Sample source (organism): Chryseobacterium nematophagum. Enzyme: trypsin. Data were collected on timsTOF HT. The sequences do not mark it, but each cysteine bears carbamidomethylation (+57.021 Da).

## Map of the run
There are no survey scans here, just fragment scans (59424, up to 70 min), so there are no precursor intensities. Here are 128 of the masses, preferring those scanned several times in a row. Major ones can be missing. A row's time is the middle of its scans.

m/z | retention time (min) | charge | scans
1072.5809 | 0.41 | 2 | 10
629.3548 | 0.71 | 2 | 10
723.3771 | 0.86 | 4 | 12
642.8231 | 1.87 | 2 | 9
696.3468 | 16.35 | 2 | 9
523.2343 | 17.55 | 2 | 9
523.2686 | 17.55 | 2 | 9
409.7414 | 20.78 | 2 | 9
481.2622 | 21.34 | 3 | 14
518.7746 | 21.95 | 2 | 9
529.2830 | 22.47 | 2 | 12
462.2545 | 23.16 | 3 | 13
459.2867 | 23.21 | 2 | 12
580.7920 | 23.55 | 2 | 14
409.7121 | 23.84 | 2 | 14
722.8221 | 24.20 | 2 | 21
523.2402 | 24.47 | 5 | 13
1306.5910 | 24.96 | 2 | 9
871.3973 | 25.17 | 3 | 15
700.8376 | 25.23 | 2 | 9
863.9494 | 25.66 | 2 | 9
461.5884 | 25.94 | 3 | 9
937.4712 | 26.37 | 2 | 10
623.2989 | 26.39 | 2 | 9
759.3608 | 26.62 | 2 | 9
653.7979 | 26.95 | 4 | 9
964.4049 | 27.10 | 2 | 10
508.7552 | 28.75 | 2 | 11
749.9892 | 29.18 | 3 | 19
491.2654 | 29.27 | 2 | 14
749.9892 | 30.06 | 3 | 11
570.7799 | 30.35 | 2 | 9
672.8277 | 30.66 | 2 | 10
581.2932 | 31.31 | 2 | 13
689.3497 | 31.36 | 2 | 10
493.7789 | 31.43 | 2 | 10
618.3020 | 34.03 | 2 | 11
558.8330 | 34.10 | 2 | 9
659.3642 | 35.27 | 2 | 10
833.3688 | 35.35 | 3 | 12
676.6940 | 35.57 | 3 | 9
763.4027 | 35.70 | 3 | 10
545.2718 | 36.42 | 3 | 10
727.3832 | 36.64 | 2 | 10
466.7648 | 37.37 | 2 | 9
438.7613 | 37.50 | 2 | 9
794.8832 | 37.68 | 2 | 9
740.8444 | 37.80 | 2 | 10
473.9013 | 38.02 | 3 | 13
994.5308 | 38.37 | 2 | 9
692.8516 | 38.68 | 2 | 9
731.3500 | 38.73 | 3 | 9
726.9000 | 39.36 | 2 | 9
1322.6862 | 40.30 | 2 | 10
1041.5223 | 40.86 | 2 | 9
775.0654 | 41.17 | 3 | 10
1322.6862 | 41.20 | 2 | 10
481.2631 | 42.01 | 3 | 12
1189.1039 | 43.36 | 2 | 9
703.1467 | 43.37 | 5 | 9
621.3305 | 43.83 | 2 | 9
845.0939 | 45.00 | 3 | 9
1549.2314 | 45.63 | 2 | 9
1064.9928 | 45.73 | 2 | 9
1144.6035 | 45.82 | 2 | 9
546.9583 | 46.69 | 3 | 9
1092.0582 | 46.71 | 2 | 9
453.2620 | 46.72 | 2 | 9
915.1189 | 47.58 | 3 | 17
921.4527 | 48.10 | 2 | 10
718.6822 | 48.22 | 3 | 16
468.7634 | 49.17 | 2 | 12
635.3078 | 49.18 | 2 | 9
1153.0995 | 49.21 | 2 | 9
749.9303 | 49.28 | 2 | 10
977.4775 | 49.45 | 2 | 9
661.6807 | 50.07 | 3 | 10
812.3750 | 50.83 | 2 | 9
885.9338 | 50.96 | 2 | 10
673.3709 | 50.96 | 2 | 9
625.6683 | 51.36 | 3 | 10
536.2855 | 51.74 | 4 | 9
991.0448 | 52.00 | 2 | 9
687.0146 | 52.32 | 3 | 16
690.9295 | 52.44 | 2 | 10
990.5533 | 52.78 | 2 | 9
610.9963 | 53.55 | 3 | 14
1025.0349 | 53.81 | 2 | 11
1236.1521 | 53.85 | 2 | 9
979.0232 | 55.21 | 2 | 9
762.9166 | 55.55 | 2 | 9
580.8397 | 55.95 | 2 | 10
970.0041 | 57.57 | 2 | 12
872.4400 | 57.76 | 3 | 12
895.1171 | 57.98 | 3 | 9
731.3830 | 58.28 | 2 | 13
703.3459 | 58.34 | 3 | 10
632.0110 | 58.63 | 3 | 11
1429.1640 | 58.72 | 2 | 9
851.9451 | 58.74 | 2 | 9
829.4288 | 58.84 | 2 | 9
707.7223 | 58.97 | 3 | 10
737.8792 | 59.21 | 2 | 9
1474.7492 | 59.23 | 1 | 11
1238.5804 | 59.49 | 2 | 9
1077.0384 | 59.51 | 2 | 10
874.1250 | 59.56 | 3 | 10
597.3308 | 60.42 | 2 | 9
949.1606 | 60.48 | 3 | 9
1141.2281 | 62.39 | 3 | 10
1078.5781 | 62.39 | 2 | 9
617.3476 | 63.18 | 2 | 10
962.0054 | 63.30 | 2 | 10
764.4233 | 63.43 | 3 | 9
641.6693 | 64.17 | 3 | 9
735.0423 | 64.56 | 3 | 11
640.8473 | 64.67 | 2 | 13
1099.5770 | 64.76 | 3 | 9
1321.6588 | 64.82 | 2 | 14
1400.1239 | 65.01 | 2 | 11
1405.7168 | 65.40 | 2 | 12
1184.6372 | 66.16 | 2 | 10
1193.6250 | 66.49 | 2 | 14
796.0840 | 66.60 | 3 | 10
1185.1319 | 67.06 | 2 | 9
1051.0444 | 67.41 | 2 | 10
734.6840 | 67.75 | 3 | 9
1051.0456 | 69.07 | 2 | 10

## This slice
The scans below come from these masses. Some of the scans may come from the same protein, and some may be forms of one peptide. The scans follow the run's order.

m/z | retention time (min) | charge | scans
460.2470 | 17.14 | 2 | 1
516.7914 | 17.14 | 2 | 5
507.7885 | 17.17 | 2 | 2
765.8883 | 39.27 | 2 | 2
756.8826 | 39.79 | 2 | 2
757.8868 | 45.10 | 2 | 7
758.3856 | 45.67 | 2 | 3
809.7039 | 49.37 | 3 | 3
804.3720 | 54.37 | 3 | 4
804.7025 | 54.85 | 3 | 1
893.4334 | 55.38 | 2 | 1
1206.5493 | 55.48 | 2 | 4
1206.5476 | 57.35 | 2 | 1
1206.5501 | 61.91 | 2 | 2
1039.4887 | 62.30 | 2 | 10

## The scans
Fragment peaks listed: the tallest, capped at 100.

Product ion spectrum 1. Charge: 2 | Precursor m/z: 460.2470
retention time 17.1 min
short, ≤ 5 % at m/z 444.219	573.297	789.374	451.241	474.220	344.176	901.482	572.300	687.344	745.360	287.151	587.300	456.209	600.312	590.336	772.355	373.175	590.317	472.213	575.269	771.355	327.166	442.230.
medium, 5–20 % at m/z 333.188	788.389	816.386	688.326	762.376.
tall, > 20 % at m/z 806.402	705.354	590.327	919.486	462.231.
Proposed peptide: ITDKETGR [almost certain]
Peak labels: 333.188 -> y3, 462.231 -> y4, 590.327 -> y5, 705.354 -> y6, 806.402 -> y7, 587.300 -> b5, 444.219 -> y4-18, 573.297 -> y5-17, 287.151 -> y5-17^2, 687.344 -> y6-18, 688.326 -> y6-17, 344.176 -> y6-18^2, 788.389 -> y7-18, 789.374 -> y7-17, 451.241 -> precursor-18^2, 919.486 -> precursor, 373.175 -> DKE internal, 474.220 -> TDKE internal

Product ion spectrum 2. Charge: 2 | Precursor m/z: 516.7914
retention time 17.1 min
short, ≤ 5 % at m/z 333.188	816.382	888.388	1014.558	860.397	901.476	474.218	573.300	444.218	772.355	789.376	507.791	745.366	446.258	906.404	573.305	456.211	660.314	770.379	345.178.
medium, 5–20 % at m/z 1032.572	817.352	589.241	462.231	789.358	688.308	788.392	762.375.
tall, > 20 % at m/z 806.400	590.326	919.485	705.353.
Against scan 1, this peptide measures about 113.09 Da heavier. The peaks in common include that scan's y3, y4, y5, y6 and y7.
Proposed peptide: IITDKETGR [almost certain]
Peak labels: 333.188 -> y3, 462.231 -> y4, 590.326 -> y5, 705.353 -> y6, 806.400 -> y7, 919.485 -> y8, 444.218 -> y4-18, 573.300 -> y5-17, 788.392 -> y7-18, 789.376 -> y7-17, 901.476 -> y8-18, 1032.572 -> precursor, 345.178 -> TDK internal, 474.218 -> TDKE internal

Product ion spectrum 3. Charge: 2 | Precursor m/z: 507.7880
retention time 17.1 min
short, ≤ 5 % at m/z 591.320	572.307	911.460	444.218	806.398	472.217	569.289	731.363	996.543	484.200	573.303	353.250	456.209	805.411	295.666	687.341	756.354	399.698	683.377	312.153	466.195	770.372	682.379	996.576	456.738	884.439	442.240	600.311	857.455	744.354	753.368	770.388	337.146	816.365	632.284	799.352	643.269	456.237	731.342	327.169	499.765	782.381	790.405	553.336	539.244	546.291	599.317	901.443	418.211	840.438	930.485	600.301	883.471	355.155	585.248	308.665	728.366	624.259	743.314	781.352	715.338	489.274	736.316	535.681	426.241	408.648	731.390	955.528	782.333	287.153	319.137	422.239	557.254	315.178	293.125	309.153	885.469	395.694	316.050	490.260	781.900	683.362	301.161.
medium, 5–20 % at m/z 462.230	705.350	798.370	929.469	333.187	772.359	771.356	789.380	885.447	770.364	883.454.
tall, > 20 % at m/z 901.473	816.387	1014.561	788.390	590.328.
Proposed peptide: not identified

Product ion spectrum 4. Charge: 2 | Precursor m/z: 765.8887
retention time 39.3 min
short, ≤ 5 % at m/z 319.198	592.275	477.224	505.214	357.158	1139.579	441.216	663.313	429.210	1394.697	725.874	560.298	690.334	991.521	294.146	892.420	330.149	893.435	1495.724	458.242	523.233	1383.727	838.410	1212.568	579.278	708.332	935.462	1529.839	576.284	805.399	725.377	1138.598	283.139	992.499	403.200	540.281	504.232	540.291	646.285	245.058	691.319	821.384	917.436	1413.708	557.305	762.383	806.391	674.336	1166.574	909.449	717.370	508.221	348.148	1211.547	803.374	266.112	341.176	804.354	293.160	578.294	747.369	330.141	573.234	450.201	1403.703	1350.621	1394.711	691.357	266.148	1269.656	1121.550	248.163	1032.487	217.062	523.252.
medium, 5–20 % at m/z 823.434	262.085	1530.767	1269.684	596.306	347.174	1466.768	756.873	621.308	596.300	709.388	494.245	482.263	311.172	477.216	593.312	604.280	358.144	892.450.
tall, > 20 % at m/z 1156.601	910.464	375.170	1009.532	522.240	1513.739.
Proposed peptide: M(+15.99)NIFVSNINYATK [almost certain]
Peak labels: 248.163 -> y2, 319.198 -> y3, 482.263 -> y4, 596.306 -> y5, 709.388 -> y6, 823.434 -> y7, 910.464 -> y8, 1009.532 -> y9, 1156.601 -> y10, 1269.684 -> y11, 1383.727 -> y12, 262.085 -> b2, 375.170 -> b3, 522.240 -> b4, 621.308 -> b5, 708.332 -> b6, 935.462 -> b8, 1212.568 -> b10, 578.294 -> y5-18, 579.278 -> y5-17, 892.450 -> y8-18, 893.435 -> y8-17, 991.521 -> y9-18, 992.499 -> y9-17, 1138.598 -> y10-18, 1139.579 -> y10-17, 245.058 -> b2-17, 311.172 -> b3-64, 357.158 -> b3-18, 358.144 -> b3-17, 458.242 -> b4-64, 504.232 -> b4-18, 505.214 -> b4-17, 557.305 -> b5-64, 604.280 -> b5-17, 690.334 -> b6-18, 691.319 -> b6-17, 1032.487 -> b9-17, 347.174 -> a3, 494.245 -> a4, 593.312 -> a5, 756.873 -> precursor-18^2, 1530.767 -> precursor, 429.210 -> SNIN internal, 450.201 -> NYAT internal

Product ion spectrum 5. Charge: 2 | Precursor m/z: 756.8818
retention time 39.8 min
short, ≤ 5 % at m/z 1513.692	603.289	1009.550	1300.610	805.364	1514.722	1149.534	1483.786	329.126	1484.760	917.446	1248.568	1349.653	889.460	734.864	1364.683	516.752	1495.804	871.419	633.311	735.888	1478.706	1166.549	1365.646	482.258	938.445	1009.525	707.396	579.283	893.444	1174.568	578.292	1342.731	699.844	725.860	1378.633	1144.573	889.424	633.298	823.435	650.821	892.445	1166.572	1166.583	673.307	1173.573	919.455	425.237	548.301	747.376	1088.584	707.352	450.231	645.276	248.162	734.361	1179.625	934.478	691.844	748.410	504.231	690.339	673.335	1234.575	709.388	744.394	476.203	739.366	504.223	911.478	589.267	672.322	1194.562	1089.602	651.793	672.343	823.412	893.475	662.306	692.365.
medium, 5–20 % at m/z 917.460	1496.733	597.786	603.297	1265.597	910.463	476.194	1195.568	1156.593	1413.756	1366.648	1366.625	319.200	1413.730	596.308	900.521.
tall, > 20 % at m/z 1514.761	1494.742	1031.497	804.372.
Proposed peptide: unidentified

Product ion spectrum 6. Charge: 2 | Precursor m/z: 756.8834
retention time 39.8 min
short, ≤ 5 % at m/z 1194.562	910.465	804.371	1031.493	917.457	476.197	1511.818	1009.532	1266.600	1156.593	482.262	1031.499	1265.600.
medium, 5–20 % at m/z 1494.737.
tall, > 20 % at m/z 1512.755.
Proposed peptide: not identified

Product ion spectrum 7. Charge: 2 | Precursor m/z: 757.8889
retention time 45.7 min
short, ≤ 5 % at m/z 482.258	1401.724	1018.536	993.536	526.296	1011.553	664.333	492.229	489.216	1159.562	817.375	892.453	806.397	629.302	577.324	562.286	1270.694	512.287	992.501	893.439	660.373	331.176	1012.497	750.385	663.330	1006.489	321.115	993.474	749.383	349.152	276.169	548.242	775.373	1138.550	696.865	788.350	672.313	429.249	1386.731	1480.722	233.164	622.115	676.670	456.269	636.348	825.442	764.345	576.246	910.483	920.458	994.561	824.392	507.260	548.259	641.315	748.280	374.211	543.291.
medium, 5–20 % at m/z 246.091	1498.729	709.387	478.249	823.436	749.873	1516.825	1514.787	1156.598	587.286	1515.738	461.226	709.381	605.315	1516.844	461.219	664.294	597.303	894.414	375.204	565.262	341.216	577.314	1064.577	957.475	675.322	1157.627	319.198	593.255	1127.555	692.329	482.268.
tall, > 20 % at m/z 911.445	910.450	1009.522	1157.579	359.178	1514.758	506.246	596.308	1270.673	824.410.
Against scan 4, this peptide measures about 16.00 Da lighter. Recurring here: that scan's y3, y4, y5, y6, y7, y8, y9 and y10. Shifted by that mass: scan 4's b2 to 246.091, b3 to 359.178, b4 to 506.246, b5 to 605.315.
Proposed peptide: MNIFVSNINYATK [almost certain]
Peak labels: 319.198 -> y3, 482.258 -> y4, 596.308 -> y5, 709.387 -> y6, 823.436 -> y7, 910.450 -> y8, 1009.522 -> y9, 1156.598 -> y10, 246.091 -> b2, 359.178 -> b3, 506.246 -> b4, 605.315 -> b5, 806.397 -> b7, 892.453 -> y8-18, 893.439 -> y8-17, 992.501 -> y9-17, 489.216 -> b4-17, 675.322 -> b6-17, 331.176 -> a3, 478.249 -> a4, 577.314 -> a5, 749.383 -> precursor-17^2, 1514.758 -> precursor, 349.152 -> NYA internal, 375.204 -> NIF internal, 911.445 -> y8 isotope

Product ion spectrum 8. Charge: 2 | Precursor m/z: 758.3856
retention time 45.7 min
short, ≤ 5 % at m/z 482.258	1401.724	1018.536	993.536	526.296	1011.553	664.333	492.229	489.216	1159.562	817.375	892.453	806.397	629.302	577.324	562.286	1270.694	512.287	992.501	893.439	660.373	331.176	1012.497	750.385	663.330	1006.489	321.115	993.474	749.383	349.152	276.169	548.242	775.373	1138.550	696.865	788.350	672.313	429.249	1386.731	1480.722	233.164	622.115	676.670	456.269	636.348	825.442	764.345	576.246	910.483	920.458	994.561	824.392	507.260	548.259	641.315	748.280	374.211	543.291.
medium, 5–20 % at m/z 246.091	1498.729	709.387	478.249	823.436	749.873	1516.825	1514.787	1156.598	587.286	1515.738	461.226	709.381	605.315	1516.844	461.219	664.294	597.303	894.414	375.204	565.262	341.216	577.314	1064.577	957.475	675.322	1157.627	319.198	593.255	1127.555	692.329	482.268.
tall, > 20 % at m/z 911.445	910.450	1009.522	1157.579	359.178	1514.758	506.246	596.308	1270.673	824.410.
Relative to scan 7, the neutral mass is about 0.99 Da heavier. The peaks in common include that scan's b2, b3, b4, b5, y3, y4, y5 and y6. Shifted by that mass: that scan's y7 to 824.410, y8 to 911.445, y10 to 1157.579.
Proposed peptide: MNIFVSN(+0.98)INYATK [more likely than not] / MNIFVSNINYATK at M+1 [less likely]
Either deamidation, or the instrument picked a heavier isotope.
Peak labels, assuming the first: 319.198 -> y3, 482.258 -> y4, 596.308 -> y5, 709.387 -> y6, 824.410 -> y7, 911.445 -> y8, 1157.579 -> y10, 1270.673 -> y11, 246.091 -> b2, 359.178 -> b3, 506.246 -> b4, 605.315 -> b5, 920.458 -> b8, 806.397 -> y7-18, 893.439 -> y8-18, 894.414 -> y8-17, 992.501 -> y9-18, 993.474 -> y9-17, 489.216 -> b4-17, 675.322 -> b6-17, 331.176 -> a3, 478.249 -> a4, 577.314 -> a5, 892.453 -> a8, 749.383 -> precursor-18^2, 749.873 -> precursor-17^2, 349.152 -> NYA internal, 375.204 -> NIF internal

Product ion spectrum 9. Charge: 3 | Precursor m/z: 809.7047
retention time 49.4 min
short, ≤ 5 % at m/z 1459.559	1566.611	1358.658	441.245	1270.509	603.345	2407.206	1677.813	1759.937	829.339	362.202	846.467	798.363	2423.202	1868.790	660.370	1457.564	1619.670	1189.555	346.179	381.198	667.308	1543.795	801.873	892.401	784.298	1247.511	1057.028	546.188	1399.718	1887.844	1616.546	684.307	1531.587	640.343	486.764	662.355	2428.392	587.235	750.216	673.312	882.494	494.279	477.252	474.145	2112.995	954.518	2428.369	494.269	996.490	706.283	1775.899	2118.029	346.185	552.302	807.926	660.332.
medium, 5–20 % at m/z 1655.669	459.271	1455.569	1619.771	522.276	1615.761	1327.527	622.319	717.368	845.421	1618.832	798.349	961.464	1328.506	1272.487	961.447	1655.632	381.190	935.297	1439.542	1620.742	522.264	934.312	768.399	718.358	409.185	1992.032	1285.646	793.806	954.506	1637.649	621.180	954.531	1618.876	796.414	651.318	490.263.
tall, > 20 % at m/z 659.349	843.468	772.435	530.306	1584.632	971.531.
Proposed peptide: GFGFIEM(+15.99)NDDEGQQAIEALNGR [almost certain]
Peak labels: 346.185 -> y3, 459.271 -> y4, 530.306 -> y5, 659.349 -> y6, 772.435 -> y7, 843.468 -> y8, 971.531 -> y9, 1285.646 -> y12, 409.185 -> b4, 522.276 -> b5, 651.318 -> b6, 798.349 -> b7, 1328.506 -> b12, 1584.632 -> b14, 1655.669 -> b15, 954.506 -> y9-17, 1887.844 -> y17-18, 1439.542 -> b13-17, 1566.611 -> b14-18, 1637.649 -> b15-18, 381.190 -> a4, 494.279 -> a5, 441.245 -> QQAI internal, 474.145 -> NDDE internal

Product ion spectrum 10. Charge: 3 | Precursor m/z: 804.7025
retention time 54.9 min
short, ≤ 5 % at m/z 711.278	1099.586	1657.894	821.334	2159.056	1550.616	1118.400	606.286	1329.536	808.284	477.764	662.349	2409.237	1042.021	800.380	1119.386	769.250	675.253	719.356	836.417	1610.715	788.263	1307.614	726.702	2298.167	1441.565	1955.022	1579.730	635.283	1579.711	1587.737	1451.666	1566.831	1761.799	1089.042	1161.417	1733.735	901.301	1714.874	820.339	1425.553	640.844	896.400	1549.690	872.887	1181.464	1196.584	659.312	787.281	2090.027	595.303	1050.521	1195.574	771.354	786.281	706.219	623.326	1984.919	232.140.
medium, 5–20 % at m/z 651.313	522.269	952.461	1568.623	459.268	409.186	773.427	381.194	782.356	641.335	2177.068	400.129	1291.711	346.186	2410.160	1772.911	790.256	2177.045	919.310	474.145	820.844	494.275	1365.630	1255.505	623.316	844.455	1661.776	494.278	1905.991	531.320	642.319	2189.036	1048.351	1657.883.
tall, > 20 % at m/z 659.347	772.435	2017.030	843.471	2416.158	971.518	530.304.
Proposed peptide: GFGFIEMNDDEGQQAIEALNGR at M+1 [highly likely]
Peak labels: 232.140 -> y2, 346.186 -> y3, 459.268 -> y4, 530.304 -> y5, 659.347 -> y6, 772.435 -> y7, 843.471 -> y8, 971.518 -> y9, 1099.586 -> y10, 409.186 -> b4, 522.269 -> b5, 651.313 -> b6, 782.356 -> b7, 896.400 -> b8, 1255.505 -> b11, 1568.623 -> b14, 641.335 -> y6-18, 642.319 -> y6-17, 1984.919 -> y18-18, 2189.036 -> y20-18, 1550.616 -> b14-18, 381.194 -> a4, 494.275 -> a5, 623.316 -> a6, 474.145 -> NDDE internal

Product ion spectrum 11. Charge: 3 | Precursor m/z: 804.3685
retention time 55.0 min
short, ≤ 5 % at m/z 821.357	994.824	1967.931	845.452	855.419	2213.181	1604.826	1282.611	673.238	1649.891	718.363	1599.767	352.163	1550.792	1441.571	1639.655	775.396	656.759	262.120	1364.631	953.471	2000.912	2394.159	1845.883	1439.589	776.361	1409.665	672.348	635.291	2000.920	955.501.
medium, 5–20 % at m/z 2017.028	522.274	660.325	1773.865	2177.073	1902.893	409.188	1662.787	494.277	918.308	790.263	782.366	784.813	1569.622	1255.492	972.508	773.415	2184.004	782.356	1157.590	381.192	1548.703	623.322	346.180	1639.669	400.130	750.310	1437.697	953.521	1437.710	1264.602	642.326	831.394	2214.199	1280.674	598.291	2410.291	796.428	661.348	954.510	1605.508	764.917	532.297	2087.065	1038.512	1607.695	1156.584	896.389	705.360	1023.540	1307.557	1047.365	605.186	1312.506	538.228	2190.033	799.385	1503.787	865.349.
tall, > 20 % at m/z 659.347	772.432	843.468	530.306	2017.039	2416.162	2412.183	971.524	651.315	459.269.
Relative to scan 9, the neutral mass is about 16.01 Da lighter. Recurring here: scan 9's b6, y3, y4, y5, y6, y7, y8 and y9. Shifted by that mass: scan 9's b7 to 782.356, b12 to 1312.506, b15 to 1639.669.
Proposed peptide: GFGFIEMNDDEGQQAIEALNGR [almost certain]
Peak labels: 346.180 -> y3, 459.269 -> y4, 530.306 -> y5, 659.347 -> y6, 772.432 -> y7, 843.468 -> y8, 971.524 -> y9, 262.120 -> b3, 409.188 -> b4, 522.274 -> b5, 651.315 -> b6, 782.356 -> b7, 896.389 -> b8, 1255.492 -> b11, 1312.506 -> b12, 1639.669 -> b15, 642.326 -> y6-17, 953.521 -> y9-18, 954.510 -> y9-17, 381.192 -> a4, 494.277 -> a5, 623.322 -> a6

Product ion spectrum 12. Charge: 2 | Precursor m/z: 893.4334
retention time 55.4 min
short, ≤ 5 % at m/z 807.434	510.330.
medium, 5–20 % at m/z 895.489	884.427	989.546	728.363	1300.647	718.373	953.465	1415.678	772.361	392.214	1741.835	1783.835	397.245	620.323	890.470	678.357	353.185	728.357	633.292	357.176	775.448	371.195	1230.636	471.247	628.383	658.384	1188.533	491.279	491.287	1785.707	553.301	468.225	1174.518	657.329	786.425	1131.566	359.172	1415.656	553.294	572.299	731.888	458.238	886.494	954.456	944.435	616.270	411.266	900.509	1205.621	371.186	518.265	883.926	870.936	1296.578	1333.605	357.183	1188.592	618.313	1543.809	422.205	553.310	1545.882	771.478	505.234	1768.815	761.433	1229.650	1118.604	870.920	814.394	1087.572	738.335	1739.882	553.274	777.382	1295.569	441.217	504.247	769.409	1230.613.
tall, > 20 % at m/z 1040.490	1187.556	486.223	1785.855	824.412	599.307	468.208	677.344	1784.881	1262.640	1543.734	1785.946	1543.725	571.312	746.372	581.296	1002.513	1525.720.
Proposed peptide: ELQDLFSEFGEVSSAK [almost certain]
Peak labels: 392.214 -> y4, 491.279 -> y5, 620.323 -> y6, 677.344 -> y7, 824.412 -> y8, 953.465 -> y9, 1040.490 -> y10, 1187.556 -> y11, 1300.647 -> y12, 1415.678 -> y13, 1543.725 -> y14, 772.361 -> y14^2, 371.195 -> b3, 486.223 -> b4, 599.307 -> b5, 746.372 -> b6, 1295.569 -> b11, 468.225 -> y9-18^2, 1525.720 -> y14-18, 353.185 -> b3-18, 468.208 -> b4-18, 581.296 -> b5-18, 728.363 -> b6-18, 944.435 -> b8-18, 571.312 -> a5, 718.373 -> a6, 884.427 -> precursor-18^2, 1785.855 -> precursor, 357.176 -> LQD internal, 504.247 -> QDLF internal, 1296.578 -> b11 isotope

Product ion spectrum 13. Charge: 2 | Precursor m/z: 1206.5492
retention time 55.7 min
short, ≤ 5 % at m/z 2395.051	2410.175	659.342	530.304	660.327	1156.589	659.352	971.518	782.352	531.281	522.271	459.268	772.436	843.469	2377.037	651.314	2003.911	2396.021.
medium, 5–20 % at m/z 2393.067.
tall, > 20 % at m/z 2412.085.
Proposed peptide: GFGFIEMN(+0.98)DDEGQQAIEALNGR [about even] / GFGFIEMNDDEGQQAIEALNGR at M+1 [about even] / GFGFIEMNDDEGQ(+0.98)QAIEALNGR [less likely]
Peak labels, assuming the first: 459.268 -> y4, 530.304 -> y5, 659.352 -> y6, 772.436 -> y7, 843.469 -> y8, 971.518 -> y9, 1156.589 -> y11, 2003.911 -> y18, 522.271 -> b5, 651.314 -> b6, 782.352 -> b7, 2412.085 -> precursor

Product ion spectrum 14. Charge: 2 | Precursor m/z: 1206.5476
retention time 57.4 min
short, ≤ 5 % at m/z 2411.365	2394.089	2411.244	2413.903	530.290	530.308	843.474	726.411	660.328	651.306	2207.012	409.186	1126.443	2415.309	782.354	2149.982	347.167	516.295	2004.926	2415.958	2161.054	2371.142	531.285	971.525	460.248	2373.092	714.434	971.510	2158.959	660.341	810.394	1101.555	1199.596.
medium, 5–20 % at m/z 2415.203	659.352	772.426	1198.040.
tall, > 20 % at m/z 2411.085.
Proposed peptide: GFGFIEMNDDEGQQAIEALNGR at M+1 [about even] / GFGFIEMNDDEGQ(+0.98)QAIEALNGR [less likely] / GFGFIEMNDDEGQQAIEALN(+0.98)GR [less likely]
Peak labels, assuming the first: 530.308 -> y5, 659.352 -> y6, 772.426 -> y7, 843.474 -> y8, 971.525 -> y9, 2149.982 -> y19, 2207.012 -> y20, 409.186 -> b4, 651.306 -> b6, 782.354 -> b7, 1126.443 -> b10, 2411.085 -> precursor

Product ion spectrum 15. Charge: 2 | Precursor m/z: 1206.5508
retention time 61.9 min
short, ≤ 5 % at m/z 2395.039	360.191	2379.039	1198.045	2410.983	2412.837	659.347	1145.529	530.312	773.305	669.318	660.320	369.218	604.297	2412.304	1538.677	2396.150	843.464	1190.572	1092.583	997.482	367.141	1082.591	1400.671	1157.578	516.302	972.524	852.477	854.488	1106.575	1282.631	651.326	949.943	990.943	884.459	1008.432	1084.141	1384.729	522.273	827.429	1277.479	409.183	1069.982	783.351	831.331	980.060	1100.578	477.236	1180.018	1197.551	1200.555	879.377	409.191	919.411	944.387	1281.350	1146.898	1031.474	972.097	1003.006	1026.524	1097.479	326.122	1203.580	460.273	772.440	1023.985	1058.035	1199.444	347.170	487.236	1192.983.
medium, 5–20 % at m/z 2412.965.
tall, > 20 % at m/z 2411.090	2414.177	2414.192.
Compared with scan 11, the neutral mass is about 1.00 Da heavier. Shared peaks include that scan's b4, b5, b6, y5, y6, y7 and y8. Moved by the same mass: scan 11's y9 to 972.524.
Proposed peptide: GFGFIEMNDDEGQQ(+0.98)AIEALNGR [more likely than not] / GFGFIEMNDDEGQQAIEALNGR at M+1 [less likely]
Either deamidation, or the instrument picked a heavier isotope.
Peak labels, assuming the first: 530.312 -> y5, 659.347 -> y6, 772.440 -> y7, 843.464 -> y8, 972.524 -> y9, 1100.578 -> y10, 1157.578 -> y11, 409.191 -> b4, 522.273 -> b5, 651.326 -> b6, 879.377 -> b8-17, 1197.551 -> precursor-18^2, 1198.045 -> precursor-17^2

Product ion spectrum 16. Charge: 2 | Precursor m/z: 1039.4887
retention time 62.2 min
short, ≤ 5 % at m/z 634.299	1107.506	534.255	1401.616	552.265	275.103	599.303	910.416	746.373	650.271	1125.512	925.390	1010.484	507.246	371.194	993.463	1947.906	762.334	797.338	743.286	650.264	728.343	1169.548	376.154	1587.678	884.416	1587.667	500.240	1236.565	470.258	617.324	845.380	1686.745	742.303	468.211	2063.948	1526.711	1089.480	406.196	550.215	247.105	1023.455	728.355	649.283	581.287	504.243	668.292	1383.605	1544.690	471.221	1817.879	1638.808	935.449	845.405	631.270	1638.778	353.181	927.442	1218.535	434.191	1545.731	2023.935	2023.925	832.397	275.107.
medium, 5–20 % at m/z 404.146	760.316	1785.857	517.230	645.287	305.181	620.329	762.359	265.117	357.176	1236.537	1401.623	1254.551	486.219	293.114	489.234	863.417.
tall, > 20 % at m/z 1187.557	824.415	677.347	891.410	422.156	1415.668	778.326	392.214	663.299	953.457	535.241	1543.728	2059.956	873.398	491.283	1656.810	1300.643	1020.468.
Against scan 12, the neutral mass is about 292.11 Da heavier. The peaks in common include scan 12's y6, y7, y8, y9, y11, y12, y13 and y14. Moved by the same mass: scan 12's b3 to 663.299 (b5 here), b4 to 778.326 (b6 here), b5 to 891.410 (b7 here), b11 to 1587.678 (b13 here).
Proposed peptide: EYELQDLFSEFGEVSSAK [almost certain]
Peak labels: 305.181 -> y3, 392.214 -> y4, 491.283 -> y5, 620.329 -> y6, 677.347 -> y7, 824.415 -> y8, 953.457 -> y9, 1187.557 -> y11, 1300.643 -> y12, 1415.668 -> y13, 1543.728 -> y14, 1656.810 -> y15, 1785.857 -> y16, 293.114 -> b2, 422.156 -> b3, 535.241 -> b4, 663.299 -> b5, 778.326 -> b6, 891.410 -> b7, 1125.512 -> b9, 1254.551 -> b10, 1401.623 -> b11, 1587.678 -> b13, 1686.745 -> b14, 935.449 -> y9-18, 1023.455 -> y10-17, 1169.548 -> y11-18, 1526.711 -> y14-17, 1638.808 -> y15-18, 275.103 -> b2-18, 404.146 -> b3-18, 517.230 -> b4-18, 645.287 -> b5-18, 760.316 -> b6-18, 873.398 -> b7-18, 1020.468 -> b8-18, 1107.506 -> b9-18, 1236.537 -> b10-18, 1383.605 -> b11-18, 265.117 -> a2, 507.246 -> a4, 863.417 -> a7, 353.181 -> ELQ-18 internal, 357.176 -> LQD internal, 371.194 -> ELQ internal, 406.196 -> YEL internal, 470.258 -> LQDL internal, 486.219 -> ELQD internal, 504.243 -> QDLF internal, 534.255 -> YELQ internal

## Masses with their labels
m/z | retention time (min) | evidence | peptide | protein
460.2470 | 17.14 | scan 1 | ITDKETGR | RNA-binding protein (A0A3M7TI25)
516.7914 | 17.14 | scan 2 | IITDKETGR | RNA-binding protein (A0A3M7TI25)
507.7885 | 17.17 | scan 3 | unknown | -
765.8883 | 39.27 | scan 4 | M(+15.99)NIFVSNINYATK | RNA-binding protein (A0A3M7TI25)
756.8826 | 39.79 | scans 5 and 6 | unknown | -
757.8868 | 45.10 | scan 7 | MNIFVSNINYATK | RNA-binding protein (A0A3M7TI25)
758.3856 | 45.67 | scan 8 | MNIFVSN(+0.98)INYATK (uncertain) | RNA-binding protein (A0A3M7TI25), if the peptide is right
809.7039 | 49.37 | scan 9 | GFGFIEM(+15.99)NDDEGQQAIEALNGR | RNA-binding protein (A0A3M7TI25)
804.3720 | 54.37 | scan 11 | GFGFIEMNDDEGQQAIEALNGR | RNA-binding protein (A0A3M7TI25)
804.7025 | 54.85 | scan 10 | GFGFIEMNDDEGQQAIEALNGR at M+1 | RNA-binding protein (A0A3M7TI25)
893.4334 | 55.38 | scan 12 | ELQDLFSEFGEVSSAK | RNA-binding protein (A0A3M7TI25)
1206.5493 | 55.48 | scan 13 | GFGFIEMN(+0.98)DDEGQQAIEALNGR (modification uncertain) | RNA-binding protein (A0A3M7TI25)
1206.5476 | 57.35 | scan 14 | GFGFIEMNDDEGQQAIEALNGR at M+1 (modification uncertain) | RNA-binding protein (A0A3M7TI25)
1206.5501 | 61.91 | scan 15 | GFGFIEMNDDEGQQ(+0.98)AIEALNGR (uncertain) | RNA-binding protein (A0A3M7TI25)
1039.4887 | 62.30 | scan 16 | EYELQDLFSEFGEVSSAK | RNA-binding protein (A0A3M7TI25)

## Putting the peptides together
- Scans 1, 2, 4, 7, 9, 10, 11, 12, 13, 14, 15 and 16: 6 peptides of RNA-binding protein (D1631_10345, A0A3M7TI25). These scans cover residues 1-40 and 43-64 of its 120 residues. Scan 8 may belong here too.